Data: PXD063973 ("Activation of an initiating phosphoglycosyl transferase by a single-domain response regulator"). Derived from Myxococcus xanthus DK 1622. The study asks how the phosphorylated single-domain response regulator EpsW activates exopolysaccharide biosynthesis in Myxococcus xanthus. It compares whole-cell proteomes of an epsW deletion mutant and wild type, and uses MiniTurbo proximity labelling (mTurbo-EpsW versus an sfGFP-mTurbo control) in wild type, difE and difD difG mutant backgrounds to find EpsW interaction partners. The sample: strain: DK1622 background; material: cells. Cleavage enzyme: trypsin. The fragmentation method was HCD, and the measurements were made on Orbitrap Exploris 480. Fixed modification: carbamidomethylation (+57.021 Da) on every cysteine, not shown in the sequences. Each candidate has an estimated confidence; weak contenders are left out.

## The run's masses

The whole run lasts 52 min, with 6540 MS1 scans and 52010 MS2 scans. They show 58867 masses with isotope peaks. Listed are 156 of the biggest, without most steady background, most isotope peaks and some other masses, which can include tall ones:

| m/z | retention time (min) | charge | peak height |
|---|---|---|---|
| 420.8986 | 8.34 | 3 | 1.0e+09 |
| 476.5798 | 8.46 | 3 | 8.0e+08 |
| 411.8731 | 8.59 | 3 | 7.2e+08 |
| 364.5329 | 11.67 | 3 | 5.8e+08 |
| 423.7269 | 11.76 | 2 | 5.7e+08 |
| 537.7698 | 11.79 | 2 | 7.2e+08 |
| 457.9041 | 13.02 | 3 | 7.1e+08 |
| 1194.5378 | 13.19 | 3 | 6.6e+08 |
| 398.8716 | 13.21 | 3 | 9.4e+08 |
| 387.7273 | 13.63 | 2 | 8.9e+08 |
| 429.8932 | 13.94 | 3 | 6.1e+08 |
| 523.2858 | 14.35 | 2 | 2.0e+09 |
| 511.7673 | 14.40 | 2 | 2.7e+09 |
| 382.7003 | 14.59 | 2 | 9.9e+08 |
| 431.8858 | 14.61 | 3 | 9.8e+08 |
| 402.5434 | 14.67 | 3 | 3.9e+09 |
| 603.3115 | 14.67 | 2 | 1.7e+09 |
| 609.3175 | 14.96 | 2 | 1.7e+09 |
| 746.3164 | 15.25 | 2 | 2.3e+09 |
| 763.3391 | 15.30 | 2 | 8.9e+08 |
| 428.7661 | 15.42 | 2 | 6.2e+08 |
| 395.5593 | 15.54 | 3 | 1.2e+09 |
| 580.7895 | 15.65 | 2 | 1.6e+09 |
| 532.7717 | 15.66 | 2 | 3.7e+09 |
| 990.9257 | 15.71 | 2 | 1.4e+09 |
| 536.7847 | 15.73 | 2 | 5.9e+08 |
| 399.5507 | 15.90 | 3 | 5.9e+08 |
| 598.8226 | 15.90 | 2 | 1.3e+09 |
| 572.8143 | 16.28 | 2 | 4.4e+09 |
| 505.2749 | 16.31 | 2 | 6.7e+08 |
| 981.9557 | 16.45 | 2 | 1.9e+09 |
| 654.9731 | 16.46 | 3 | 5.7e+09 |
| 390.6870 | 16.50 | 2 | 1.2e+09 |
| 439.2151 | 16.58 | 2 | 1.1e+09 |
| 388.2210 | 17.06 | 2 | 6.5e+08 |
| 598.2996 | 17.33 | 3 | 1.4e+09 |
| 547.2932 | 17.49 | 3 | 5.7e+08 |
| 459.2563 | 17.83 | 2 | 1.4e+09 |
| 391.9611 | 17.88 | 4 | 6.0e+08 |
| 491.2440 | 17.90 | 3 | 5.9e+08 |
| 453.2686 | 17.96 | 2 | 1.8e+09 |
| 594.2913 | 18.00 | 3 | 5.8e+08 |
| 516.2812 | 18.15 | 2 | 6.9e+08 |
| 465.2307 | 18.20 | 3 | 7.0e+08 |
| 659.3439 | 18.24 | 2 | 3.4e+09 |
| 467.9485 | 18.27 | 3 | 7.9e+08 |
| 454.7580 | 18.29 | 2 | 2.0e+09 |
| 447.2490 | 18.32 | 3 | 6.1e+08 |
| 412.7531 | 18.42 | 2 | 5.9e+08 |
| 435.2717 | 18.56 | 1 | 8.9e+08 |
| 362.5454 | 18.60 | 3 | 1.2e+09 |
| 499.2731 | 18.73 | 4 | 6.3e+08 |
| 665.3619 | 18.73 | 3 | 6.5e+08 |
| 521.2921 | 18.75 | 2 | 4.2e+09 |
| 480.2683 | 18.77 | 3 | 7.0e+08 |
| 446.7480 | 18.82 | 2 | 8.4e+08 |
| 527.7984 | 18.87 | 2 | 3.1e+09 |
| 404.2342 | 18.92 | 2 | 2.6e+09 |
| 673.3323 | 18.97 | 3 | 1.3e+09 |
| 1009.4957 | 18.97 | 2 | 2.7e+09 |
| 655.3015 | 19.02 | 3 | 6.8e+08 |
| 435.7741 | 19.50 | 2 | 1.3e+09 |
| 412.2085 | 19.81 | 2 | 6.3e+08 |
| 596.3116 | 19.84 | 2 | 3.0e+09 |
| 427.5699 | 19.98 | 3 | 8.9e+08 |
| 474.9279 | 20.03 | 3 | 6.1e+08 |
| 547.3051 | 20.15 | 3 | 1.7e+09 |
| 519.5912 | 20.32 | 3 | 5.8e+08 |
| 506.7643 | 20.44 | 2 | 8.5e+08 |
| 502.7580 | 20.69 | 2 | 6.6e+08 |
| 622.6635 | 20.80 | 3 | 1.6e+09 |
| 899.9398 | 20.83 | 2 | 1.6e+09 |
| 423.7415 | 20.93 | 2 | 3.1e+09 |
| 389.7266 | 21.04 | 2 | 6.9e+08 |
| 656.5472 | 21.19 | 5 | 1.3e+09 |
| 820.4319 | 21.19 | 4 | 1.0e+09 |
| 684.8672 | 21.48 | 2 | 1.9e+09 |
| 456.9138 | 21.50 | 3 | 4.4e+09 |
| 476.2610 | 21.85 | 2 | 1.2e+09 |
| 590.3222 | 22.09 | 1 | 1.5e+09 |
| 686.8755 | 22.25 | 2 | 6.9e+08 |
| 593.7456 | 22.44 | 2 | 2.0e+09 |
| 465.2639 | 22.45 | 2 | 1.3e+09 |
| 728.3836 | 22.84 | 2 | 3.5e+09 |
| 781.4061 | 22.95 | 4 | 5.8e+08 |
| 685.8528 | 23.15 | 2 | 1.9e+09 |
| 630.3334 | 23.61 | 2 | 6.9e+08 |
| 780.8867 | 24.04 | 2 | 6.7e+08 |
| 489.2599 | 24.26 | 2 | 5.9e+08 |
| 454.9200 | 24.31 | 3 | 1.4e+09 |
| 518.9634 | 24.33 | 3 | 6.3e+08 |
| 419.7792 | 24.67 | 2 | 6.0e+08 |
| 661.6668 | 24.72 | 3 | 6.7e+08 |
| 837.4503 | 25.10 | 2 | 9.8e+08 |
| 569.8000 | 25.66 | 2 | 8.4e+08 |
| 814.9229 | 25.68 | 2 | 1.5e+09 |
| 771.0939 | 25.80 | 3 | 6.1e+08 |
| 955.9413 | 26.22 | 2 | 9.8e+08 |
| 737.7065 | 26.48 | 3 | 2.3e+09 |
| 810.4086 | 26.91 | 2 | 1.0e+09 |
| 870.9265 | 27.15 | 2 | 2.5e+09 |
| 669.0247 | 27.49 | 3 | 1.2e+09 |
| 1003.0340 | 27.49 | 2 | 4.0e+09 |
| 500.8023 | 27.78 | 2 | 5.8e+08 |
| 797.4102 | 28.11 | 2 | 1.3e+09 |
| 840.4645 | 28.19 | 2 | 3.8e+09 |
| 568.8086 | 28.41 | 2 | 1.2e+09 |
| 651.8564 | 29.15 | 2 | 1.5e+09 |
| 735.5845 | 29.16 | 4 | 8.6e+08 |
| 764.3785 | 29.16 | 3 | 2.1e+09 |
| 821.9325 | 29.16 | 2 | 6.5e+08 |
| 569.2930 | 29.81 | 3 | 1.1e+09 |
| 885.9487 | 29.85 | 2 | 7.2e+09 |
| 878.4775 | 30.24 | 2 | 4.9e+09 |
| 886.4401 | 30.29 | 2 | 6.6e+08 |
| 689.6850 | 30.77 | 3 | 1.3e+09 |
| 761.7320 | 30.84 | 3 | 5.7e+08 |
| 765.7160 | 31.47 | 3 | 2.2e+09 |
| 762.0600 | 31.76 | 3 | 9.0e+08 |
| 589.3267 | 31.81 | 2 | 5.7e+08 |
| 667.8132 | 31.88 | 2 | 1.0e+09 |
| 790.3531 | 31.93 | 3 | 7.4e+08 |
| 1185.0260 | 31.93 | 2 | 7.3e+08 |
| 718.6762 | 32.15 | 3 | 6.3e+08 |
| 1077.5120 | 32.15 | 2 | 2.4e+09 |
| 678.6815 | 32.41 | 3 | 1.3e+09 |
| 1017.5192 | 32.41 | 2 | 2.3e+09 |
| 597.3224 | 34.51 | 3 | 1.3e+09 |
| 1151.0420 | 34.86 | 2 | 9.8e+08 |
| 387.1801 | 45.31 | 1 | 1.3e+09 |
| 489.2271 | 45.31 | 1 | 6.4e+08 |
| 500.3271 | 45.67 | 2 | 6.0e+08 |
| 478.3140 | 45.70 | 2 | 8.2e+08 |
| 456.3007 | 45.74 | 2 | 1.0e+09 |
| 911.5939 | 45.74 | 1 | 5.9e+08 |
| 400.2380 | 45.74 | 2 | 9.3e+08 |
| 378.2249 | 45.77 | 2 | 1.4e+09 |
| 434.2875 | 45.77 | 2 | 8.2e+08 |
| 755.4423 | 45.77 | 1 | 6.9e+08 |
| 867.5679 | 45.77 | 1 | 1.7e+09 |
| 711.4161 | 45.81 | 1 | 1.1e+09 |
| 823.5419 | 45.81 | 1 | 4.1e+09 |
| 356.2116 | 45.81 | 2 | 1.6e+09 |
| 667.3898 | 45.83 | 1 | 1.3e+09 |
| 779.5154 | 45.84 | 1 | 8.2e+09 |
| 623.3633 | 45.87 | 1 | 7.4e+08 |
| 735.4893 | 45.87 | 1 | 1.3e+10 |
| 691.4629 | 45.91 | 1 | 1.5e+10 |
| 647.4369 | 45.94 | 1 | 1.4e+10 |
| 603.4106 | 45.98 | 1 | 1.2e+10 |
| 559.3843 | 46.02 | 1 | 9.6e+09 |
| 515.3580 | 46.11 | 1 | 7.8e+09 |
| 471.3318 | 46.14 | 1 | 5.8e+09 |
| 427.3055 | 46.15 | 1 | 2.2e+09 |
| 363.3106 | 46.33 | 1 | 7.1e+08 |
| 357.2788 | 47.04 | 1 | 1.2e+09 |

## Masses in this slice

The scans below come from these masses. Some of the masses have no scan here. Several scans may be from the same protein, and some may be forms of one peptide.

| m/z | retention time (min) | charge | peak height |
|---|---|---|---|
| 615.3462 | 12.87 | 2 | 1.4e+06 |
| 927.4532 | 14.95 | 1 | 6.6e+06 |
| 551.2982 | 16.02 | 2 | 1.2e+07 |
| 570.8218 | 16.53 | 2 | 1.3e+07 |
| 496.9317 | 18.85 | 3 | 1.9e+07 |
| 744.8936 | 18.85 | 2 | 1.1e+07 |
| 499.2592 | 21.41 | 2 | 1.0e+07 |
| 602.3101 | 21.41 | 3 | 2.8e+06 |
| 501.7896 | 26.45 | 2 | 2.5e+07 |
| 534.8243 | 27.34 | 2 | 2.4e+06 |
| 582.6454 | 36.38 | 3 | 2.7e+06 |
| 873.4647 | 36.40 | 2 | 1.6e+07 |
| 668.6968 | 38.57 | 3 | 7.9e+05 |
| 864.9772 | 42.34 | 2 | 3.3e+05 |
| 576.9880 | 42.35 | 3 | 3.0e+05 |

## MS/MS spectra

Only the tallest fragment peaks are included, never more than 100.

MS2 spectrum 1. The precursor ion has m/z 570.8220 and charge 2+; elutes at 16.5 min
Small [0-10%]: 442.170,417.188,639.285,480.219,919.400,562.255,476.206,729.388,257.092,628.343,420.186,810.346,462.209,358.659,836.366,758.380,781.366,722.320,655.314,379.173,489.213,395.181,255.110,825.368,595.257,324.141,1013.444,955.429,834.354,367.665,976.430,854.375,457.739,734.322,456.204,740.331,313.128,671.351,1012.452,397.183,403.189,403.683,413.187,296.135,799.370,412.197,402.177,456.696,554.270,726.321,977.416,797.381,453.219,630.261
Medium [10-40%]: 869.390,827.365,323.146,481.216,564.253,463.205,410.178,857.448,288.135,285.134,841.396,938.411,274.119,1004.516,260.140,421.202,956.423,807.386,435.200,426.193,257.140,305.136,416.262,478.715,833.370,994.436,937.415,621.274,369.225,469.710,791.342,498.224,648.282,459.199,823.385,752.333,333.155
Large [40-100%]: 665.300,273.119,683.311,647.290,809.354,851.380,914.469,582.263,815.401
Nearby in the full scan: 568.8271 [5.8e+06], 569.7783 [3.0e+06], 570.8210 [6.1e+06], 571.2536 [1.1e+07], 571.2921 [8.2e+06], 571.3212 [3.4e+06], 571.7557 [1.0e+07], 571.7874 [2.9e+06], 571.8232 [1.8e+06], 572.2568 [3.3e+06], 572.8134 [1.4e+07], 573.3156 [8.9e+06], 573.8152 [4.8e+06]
Suggested sequence: LLVGSSNTPPR
Assignment confidence: probable, 90%
Peak assignments: {"369.23": "y_3 +PPR", "671.35": "y_6 +SNT", "758.38": "y_7 +S", "815.40": "y_8 +G", "914.47": "y_9 +V", "457.74": "y_9^2"}
Probably mixed in: HFQTPDIGAR, charge 2, m/z 571.29; its peaks: b_2 285.13, y_4 416.26, y_6 628.34, b_6 726.32, y_7 729.39, y_8 857.45, y_9 1004.52

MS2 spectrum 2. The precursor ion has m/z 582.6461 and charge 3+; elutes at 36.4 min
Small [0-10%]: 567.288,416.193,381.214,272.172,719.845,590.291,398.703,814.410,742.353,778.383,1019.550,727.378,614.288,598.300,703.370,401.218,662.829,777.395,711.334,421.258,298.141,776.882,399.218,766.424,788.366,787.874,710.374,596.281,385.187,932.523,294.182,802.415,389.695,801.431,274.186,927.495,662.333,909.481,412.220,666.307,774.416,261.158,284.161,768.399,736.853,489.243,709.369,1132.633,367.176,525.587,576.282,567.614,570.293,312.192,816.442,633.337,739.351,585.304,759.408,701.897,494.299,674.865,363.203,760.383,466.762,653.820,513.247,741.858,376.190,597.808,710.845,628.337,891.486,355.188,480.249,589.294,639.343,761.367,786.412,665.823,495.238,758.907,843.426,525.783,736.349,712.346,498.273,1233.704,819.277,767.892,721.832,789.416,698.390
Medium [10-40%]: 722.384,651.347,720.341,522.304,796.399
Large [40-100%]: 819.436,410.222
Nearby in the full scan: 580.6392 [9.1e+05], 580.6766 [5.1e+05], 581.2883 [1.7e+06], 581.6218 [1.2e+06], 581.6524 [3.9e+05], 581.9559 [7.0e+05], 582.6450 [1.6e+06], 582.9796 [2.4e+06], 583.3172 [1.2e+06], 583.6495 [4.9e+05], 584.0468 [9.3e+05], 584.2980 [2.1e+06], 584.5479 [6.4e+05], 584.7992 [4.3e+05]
Suggested sequence: TQWPTLSLPAETFVR
Assignment confidence: secure, 99%
Peak assignments: {"274.19": "y_2 +VR", "421.26": "y_3 +F", "522.30": "y_4 +T", "651.35": "y_5 +E", "722.38": "y_6 +A", "819.44": "y_7 +P", "410.22": "y_7^2", "932.52": "y_8 +L", "466.76": "y_8^2", "1019.55": "y_9 +S", "1132.63": "y_10 +L", "758.91": "y_13^2 +WPT", "416.19": "b_3 +TQW", "513.25": "b_4 +P", "614.29": "b_5 +T", "727.38": "b_6 +L", "814.41": "b_7 +S", "927.50": "b_8 +L", "633.34": "y_5-18", "801.43": "y_7-18", "802.42": "y_7-17", "401.22": "y_7-18^2", "495.24": "b_4-18", "596.28": "b_5-18", "709.37": "b_6-18", "796.40": "b_7-18", "909.48": "b_8-18", "786.41": "a_7", "294.18": "int PTL-18", "298.14": "int PAE", "312.19": "int PTL", "367.18": "int WPT-18", "385.19": "int WPT", "498.27": "int WPTL", "759.41": "y_13^2 M+1"}
Probably mixed in: ILAGEVMEMALTAENR, charge 3, m/z 583.29; its peaks: y_4 489.24, y_5 590.29, y_6 703.37, y_7 774.42, b_8 843.43

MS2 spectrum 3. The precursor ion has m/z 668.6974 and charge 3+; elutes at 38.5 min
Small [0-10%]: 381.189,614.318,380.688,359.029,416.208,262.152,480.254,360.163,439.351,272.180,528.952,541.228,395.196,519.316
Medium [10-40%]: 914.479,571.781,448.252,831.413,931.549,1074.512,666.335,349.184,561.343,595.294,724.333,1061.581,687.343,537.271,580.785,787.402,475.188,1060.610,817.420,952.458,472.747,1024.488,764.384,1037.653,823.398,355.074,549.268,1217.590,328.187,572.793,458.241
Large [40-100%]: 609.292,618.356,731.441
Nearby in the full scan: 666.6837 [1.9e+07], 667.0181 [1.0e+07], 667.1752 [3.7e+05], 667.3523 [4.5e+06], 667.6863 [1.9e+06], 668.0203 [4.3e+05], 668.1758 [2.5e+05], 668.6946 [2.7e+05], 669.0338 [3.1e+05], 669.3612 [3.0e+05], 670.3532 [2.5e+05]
Suggested sequence: M[+15.9949]KQDQLALESLLGLVSSR
Assignment confidence: secure, 99%
Peak assignments: {"262.15": "y_2 +SR", "349.18": "y_3 +S", "448.25": "y_4 +V", "561.34": "y_5 +L", "618.36": "y_6 +G", "731.44": "y_7 +L", "931.55": "y_9 +SL", "1060.61": "y_10 +E", "380.69": "b_6^2", "831.41": "b_7 +A", "416.21": "b_7^2", "472.75": "b_8^2 +L", "537.27": "b_9^2 +E", "580.79": "b_10^2 +S", "571.78": "b_10-18^2"}

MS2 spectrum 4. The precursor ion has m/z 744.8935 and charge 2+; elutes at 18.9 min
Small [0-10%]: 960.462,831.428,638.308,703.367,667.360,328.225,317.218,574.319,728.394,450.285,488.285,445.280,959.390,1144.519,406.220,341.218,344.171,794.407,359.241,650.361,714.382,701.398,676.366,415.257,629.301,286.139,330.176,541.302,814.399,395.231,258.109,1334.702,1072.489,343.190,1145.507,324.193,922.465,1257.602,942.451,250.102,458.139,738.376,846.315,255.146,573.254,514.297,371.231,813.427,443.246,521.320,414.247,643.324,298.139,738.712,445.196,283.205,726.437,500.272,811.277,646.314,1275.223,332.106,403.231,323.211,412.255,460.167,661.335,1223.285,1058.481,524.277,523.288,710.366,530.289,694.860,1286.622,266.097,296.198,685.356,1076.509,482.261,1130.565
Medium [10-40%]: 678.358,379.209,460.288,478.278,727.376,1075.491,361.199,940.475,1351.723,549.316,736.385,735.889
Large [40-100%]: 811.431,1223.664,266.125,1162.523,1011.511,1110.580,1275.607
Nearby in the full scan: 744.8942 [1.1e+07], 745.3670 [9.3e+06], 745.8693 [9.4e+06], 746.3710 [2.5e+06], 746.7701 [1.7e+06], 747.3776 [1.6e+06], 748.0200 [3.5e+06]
Suggested sequence: HQLVAEPPEELAR
Assignment confidence: secure, 99%
Peak assignments: {"359.24": "y_3 +LAR", "488.29": "y_4 +E", "714.38": "y_6 +PE", "811.43": "y_7 +P", "406.22": "y_7^2", "940.48": "y_8 +E", "1011.51": "y_9 +A", "1110.58": "y_10 +V", "1223.66": "y_11 +L", "1351.72": "y_12 +Q", "676.37": "y_12^2", "266.13": "b_2 +HQ", "379.21": "b_3 +L", "478.28": "b_4 +V", "549.32": "b_5 +A", "678.36": "b_6 +E", "794.41": "y_7-17", "922.47": "y_8-18", "1334.70": "y_12-17", "667.36": "y_12-18^2", "361.20": "b_3-18", "661.34": "b_6-17", "450.29": "a_4", "521.32": "a_5", "650.36": "a_6", "735.89": "p-18^2", "736.39": "p-17^2", "298.14": "int AEP", "341.22": "int QLV", "412.26": "int QLVA"}
Probably mixed in: TLISDEQEEQLGK, charge 2, m/z 745.37; its peaks: y_3 317.22, b_3 328.23, b_4 415.26, y_4 445.28, y_5 574.32, y_6 703.37, y_7 831.43, y_8 960.46, y_9 1075.49, y_10 1162.52, y_11 1275.61

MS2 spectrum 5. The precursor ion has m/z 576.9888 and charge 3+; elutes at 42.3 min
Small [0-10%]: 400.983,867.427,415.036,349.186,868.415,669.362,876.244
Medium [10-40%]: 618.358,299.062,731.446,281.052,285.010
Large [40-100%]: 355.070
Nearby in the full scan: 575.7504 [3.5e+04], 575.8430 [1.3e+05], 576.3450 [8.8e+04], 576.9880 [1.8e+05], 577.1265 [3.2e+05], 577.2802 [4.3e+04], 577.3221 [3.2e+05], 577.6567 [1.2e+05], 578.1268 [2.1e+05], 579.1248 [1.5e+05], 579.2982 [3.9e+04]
Against scan 3, the neutral mass is about 275.13 Da lighter. Recurring here: scan 3's y_3, y_6 and y_7.
Suggested sequence: QDQLALESLLGLVSSR
Assignment confidence: probable, 90%
Peak assignments: {"349.19": "y_3 +SSR", "618.36": "y_6 +GLV", "731.45": "y_7 +L", "669.36": "b_6", "867.43": "b_8-18", "868.42": "b_8-17"}

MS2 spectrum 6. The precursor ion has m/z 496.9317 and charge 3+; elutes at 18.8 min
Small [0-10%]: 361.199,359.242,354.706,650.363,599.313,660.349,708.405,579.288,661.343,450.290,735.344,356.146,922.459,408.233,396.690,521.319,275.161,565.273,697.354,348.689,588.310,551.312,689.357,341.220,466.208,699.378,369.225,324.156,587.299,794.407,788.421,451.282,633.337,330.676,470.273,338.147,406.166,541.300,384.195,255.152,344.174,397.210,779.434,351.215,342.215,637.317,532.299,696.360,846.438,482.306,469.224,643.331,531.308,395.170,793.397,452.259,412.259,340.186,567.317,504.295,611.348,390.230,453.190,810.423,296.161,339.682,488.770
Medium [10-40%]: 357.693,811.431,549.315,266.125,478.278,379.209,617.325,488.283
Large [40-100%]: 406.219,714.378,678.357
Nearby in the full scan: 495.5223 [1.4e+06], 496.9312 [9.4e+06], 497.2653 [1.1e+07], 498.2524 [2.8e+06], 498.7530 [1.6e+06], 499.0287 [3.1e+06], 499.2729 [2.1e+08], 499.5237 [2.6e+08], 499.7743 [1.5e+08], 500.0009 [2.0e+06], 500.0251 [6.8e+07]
The same neutral mass as scan 4, in a different charge state and at about the same time. The peaks in common include that scan's b_4, b_5, b_6, y_3, y_4, y_6, y_7 and y_7^2.
Suggested sequence: HQLVAEPPEELAR
Assignment confidence: secure, 99%
Peak assignments: {"359.24": "y_3 +LAR", "488.28": "y_4 +E", "617.33": "y_5 +E", "714.38": "y_6 +P", "357.69": "y_6^2", "811.43": "y_7 +P", "406.22": "y_7^2", "266.13": "b_2 +HQ", "379.21": "b_3 +L", "478.28": "b_4 +V", "549.32": "b_5 +A", "275.16": "b_5^2", "678.36": "b_6 +E", "339.68": "b_6^2", "342.22": "y_3-17", "470.27": "y_4-18", "599.31": "y_5-18", "697.35": "y_6-17", "348.69": "y_6-18^2", "794.41": "y_7-17", "397.21": "y_7-18^2", "922.46": "y_8-18", "361.20": "b_3-18", "531.31": "b_5-18", "660.35": "b_6-18", "330.68": "b_6-18^2", "351.22": "a_3", "521.32": "a_5", "650.36": "a_6", "324.16": "int EPP", "341.22": "int QLV", "356.15": "int PEE", "412.26": "int QLVA", "637.32": "int PPEELA"}

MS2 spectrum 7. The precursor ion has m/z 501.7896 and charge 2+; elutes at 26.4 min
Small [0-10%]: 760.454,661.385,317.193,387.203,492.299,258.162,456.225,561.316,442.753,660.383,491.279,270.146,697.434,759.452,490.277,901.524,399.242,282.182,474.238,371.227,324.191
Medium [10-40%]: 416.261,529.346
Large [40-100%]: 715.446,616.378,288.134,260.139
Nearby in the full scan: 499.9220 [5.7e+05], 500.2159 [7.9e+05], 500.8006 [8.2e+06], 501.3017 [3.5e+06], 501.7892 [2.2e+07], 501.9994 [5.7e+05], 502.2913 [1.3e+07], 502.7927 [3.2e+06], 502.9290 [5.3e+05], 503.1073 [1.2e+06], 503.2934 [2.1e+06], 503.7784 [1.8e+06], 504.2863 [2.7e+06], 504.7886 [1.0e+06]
Suggested sequence: TWVSIVAAR
Assignment confidence: secure, 99%
Peak assignments: {"317.19": "y_3 +AAR", "416.26": "y_4 +V", "529.35": "y_5 +I", "616.38": "y_6 +S", "715.45": "y_7 +V", "901.52": "y_8 +W", "288.13": "b_2 +TW", "387.20": "b_3 +V", "474.24": "b_4 +S", "697.43": "y_7-18", "442.75": "y_8-17^2", "456.23": "b_4-18", "260.14": "a_2", "371.23": "int SIVA"}
Probably mixed in: QLVVAPFAR, charge 2, m/z 500.80; its peaks: y_4 490.28, y_5 561.32, y_6 660.38, y_7 759.45

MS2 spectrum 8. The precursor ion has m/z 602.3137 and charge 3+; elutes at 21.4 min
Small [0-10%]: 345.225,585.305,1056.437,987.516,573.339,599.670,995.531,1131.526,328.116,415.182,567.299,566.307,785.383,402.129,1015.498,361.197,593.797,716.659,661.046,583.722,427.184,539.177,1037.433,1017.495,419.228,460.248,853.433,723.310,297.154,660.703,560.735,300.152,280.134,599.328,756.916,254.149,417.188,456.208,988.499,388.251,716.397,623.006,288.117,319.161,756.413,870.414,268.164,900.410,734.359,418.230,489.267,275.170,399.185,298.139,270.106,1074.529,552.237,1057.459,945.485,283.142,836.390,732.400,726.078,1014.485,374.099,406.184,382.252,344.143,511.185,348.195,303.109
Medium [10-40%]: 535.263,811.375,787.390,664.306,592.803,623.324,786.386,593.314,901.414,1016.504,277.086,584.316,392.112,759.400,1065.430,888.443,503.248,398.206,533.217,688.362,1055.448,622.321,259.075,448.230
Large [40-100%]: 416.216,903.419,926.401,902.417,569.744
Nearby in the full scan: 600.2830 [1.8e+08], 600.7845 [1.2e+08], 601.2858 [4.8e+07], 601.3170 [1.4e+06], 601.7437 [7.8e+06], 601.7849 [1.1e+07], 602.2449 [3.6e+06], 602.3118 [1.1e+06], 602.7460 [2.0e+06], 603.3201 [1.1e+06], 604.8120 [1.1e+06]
Suggested sequence: no confident match
Part of the spectrum fits: M[+15.9949]EDFESSWR, charge 2, m/z 601.74; its peaks: b_2 277.09, y_2 361.20, b_3 392.11, y_3 448.23, y_4 535.26, b_4 539.18, y_5 664.31, y_6 811.38, y_7 926.40, y_8 1055.45

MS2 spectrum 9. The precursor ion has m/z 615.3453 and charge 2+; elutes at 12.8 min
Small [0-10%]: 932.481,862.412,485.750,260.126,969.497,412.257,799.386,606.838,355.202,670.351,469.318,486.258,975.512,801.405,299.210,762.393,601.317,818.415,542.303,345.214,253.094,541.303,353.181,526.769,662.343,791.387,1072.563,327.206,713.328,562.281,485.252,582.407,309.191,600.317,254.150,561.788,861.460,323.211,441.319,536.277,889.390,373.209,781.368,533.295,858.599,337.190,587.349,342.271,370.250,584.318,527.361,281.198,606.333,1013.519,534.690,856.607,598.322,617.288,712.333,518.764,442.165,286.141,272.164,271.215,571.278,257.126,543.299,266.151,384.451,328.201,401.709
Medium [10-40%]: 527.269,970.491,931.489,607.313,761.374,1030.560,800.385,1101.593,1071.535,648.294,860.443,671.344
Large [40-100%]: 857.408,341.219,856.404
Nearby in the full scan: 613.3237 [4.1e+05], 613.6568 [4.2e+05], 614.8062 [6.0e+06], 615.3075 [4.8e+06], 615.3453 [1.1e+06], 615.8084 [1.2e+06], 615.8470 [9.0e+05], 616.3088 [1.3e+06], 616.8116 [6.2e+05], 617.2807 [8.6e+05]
Suggested sequence: KAVAVLSEQER
Assignment confidence: secure, 99%
Peak assignments: {"648.29": "y_5", "761.37": "y_6 +L", "860.44": "y_7 +V", "931.49": "y_8 +A", "1030.56": "y_9 +V", "1101.59": "y_10 +A", "299.21": "b_3 +KAV", "370.25": "b_4 +A", "469.32": "b_5 +V", "582.41": "b_6 +L", "1013.52": "y_9-17", "542.30": "y_10-18^2", "281.20": "b_3-18", "271.22": "a_3", "441.32": "a_5", "606.33": "p-18^2", "606.84": "p-17^2"}
Probably mixed in: ASTLGEEEAPPK, charge 2, m/z 614.81; its peaks: b_3 260.13, y_3 341.22, b_4 373.21, y_4 412.26, y_5 541.30, y_7 799.39, y_8 856.40, y_9 969.50

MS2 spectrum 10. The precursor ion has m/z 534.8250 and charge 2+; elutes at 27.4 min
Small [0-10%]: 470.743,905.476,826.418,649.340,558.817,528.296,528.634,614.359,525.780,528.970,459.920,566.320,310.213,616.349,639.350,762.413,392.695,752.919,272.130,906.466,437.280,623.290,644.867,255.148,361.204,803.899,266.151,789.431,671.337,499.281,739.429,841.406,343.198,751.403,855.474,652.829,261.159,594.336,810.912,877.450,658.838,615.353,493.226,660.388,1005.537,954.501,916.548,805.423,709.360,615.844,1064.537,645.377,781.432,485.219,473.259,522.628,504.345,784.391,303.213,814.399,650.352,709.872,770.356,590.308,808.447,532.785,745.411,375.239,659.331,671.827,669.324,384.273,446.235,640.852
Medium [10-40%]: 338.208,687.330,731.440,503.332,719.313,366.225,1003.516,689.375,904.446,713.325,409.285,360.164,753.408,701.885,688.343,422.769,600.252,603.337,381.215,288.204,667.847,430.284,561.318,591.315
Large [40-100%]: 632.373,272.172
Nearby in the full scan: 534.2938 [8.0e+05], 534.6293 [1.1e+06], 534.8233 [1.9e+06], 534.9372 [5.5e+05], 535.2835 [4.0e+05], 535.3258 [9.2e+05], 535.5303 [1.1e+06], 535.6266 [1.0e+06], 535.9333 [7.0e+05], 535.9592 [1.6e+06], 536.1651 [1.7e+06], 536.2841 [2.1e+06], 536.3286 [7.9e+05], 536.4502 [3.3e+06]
Suggested sequence: [-17.0265]-QLLVESLRK
Assignment confidence: secure, 99%
Peak assignments: {"303.21": "y_2 +RK", "503.33": "y_4 +SL", "632.37": "y_5 +E", "731.44": "y_6 +V", "366.23": "y_6^2", "422.77": "y_7^2 +L", "338.21": "b_3 +[-17.0265]-QLL", "437.28": "b_4 +V", "566.32": "b_5 +E", "614.36": "y_5-18", "615.35": "y_5-17", "310.21": "a_3", "409.29": "a_4"}

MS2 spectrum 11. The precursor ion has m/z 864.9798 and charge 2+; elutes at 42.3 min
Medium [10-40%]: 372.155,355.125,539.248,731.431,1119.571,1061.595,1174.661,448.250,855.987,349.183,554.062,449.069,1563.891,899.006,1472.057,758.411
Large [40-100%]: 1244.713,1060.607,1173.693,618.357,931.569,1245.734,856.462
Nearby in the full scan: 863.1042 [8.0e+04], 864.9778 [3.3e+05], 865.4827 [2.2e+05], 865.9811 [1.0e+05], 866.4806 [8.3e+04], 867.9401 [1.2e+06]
The same neutral mass as scan 5, in a different charge state and at about the same time. The peaks in common include scan 5's y_3, y_6 and y_7.
Suggested sequence: QDQLALESLLGLVSSR
Assignment confidence: secure, 99%
Peak assignments: {"349.18": "y_3 +SSR", "448.25": "y_4 +V", "618.36": "y_6 +GL", "731.43": "y_7 +L", "931.57": "y_9 +SL", "1060.61": "y_10 +E", "1173.69": "y_11 +L", "1244.71": "y_12 +A", "372.16": "b_3 +QDQ", "355.13": "b_3-17", "539.25": "b_5-17", "855.99": "p-18^2", "856.46": "p-17^2"}

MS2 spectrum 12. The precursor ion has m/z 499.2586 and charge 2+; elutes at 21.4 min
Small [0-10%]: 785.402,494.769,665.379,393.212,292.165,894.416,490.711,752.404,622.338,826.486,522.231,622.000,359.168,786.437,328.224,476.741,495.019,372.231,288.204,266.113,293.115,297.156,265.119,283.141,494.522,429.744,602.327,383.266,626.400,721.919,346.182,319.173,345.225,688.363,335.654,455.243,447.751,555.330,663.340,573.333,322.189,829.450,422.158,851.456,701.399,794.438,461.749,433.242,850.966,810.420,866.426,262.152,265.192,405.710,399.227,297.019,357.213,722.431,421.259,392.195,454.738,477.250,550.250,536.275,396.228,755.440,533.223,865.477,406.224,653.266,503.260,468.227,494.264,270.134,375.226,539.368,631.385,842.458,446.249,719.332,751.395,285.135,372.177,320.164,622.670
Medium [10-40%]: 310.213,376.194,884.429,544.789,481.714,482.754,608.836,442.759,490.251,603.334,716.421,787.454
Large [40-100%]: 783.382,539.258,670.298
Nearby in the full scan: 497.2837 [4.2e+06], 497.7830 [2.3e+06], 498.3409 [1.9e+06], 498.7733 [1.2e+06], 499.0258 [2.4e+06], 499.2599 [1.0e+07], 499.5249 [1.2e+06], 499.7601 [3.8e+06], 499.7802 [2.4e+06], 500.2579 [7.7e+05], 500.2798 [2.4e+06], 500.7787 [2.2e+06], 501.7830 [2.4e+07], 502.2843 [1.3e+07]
Suggested sequence: LTLMYGGSR
Assignment confidence: secure, 99%
Peak assignments: {"262.15": "y_2 +SR", "319.17": "y_3 +G", "376.19": "y_4 +G", "539.26": "y_5 +Y", "270.13": "y_5^2", "670.30": "y_6 +M", "335.65": "y_6^2", "783.38": "y_7 +L", "392.20": "y_7^2", "884.43": "y_8 +T", "328.22": "b_3 +LTL", "359.17": "y_4-17", "522.23": "y_5-17", "653.27": "y_6-17", "866.43": "y_8-18", "310.21": "b_3-18", "490.25": "p-18^2", "346.18": "int TLM"}

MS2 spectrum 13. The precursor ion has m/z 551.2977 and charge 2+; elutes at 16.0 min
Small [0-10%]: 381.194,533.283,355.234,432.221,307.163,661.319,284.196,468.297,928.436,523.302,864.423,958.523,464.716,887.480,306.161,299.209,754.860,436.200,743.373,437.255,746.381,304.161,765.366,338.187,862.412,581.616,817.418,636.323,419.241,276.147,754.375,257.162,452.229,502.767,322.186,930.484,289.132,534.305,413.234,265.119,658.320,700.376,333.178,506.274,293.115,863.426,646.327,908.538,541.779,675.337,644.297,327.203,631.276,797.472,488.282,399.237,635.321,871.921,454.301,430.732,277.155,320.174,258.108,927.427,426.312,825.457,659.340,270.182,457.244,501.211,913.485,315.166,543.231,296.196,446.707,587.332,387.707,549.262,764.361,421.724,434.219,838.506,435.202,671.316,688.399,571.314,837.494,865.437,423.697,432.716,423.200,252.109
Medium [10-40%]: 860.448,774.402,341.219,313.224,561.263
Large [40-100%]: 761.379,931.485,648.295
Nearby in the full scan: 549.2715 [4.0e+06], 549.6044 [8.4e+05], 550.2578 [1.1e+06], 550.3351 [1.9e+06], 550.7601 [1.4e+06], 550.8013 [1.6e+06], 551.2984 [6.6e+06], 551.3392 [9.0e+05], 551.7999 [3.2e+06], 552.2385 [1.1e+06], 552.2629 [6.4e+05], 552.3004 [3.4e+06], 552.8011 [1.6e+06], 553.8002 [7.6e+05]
Compared with scan 9, the neutral mass is about 128.10 Da lighter. Shared peaks include scan 9's y_5, y_6, y_7 and y_8. Shifted by that mass: scan 9's b_5 to 341.22 (b_4 here), b_6 to 454.30 (b_5 here).
Suggested sequence: AVAVLSEQER
Assignment confidence: secure, 99%
Peak assignments: {"304.16": "y_2 +ER", "432.22": "y_3 +Q", "561.26": "y_4 +E", "648.30": "y_5 +S", "761.38": "y_6 +L", "381.19": "y_6^2", "860.45": "y_7 +V", "430.73": "y_7^2", "931.49": "y_8 +A", "341.22": "b_4", "454.30": "b_5 +L", "743.37": "y_6-18", "421.72": "y_7-18^2", "457.24": "y_8-18^2", "313.22": "a_4", "258.11": "int EQ", "270.18": "int VAV", "284.20": "int AVL"}
Probably mixed in: TAYEM[+15.9949]ALER, charge 2, m/z 550.26; its peaks: y_4 488.28, y_5 635.32, y_6 764.36, y_7 927.43

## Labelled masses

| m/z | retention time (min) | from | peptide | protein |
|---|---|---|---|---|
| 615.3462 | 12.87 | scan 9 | KAVAVLSEQER | DNA-binding regulatory protein (Q1DBL3) |
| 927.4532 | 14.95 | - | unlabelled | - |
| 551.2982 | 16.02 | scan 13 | AVAVLSEQER | DNA-binding regulatory protein (Q1DBL3) |
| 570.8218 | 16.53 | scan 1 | LLVGSSNTPPR | DNA-binding regulatory protein (Q1DBL3) |
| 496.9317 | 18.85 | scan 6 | HQLVAEPPEELAR | DNA-binding regulatory protein (Q1DBL3) |
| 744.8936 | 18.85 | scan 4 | HQLVAEPPEELAR | DNA-binding regulatory protein (Q1DBL3) |
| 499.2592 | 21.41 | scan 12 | LTLMYGGSR | DNA-binding regulatory protein (Q1DBL3) |
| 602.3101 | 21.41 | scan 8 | unlabelled | - |
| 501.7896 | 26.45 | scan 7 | TWVSIVAAR | DNA-binding regulatory protein (Q1DBL3) |
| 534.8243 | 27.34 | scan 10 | [-17.0265]-QLLVESLRK | DNA-binding regulatory protein (Q1DBL3) |
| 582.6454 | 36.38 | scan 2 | TQWPTLSLPAETFVR | DNA-binding regulatory protein (Q1DBL3) |
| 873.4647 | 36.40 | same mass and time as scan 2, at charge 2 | TQWPTLSLPAETFVR | DNA-binding regulatory protein (Q1DBL3) |
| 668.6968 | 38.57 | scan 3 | M[+15.9949]KQDQLALESLLGLVSSR | DNA-binding regulatory protein (Q1DBL3) |
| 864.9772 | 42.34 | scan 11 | QDQLALESLLGLVSSR | DNA-binding regulatory protein (Q1DBL3) |
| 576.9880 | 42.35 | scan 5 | QDQLALESLLGLVSSR | DNA-binding regulatory protein (Q1DBL3) |

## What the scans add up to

- Scans 1, 2, 3, 4, 5, 6, 7, 9, 10, 11, 12 and 13: 10 peptides of DNA-binding regulatory protein (MXAN_1709, Q1DBL3). These scans cover residues 45-59, 130-140, 152-160, 172-184, 202-220, 236-244 and 270-287 of its 297 residues.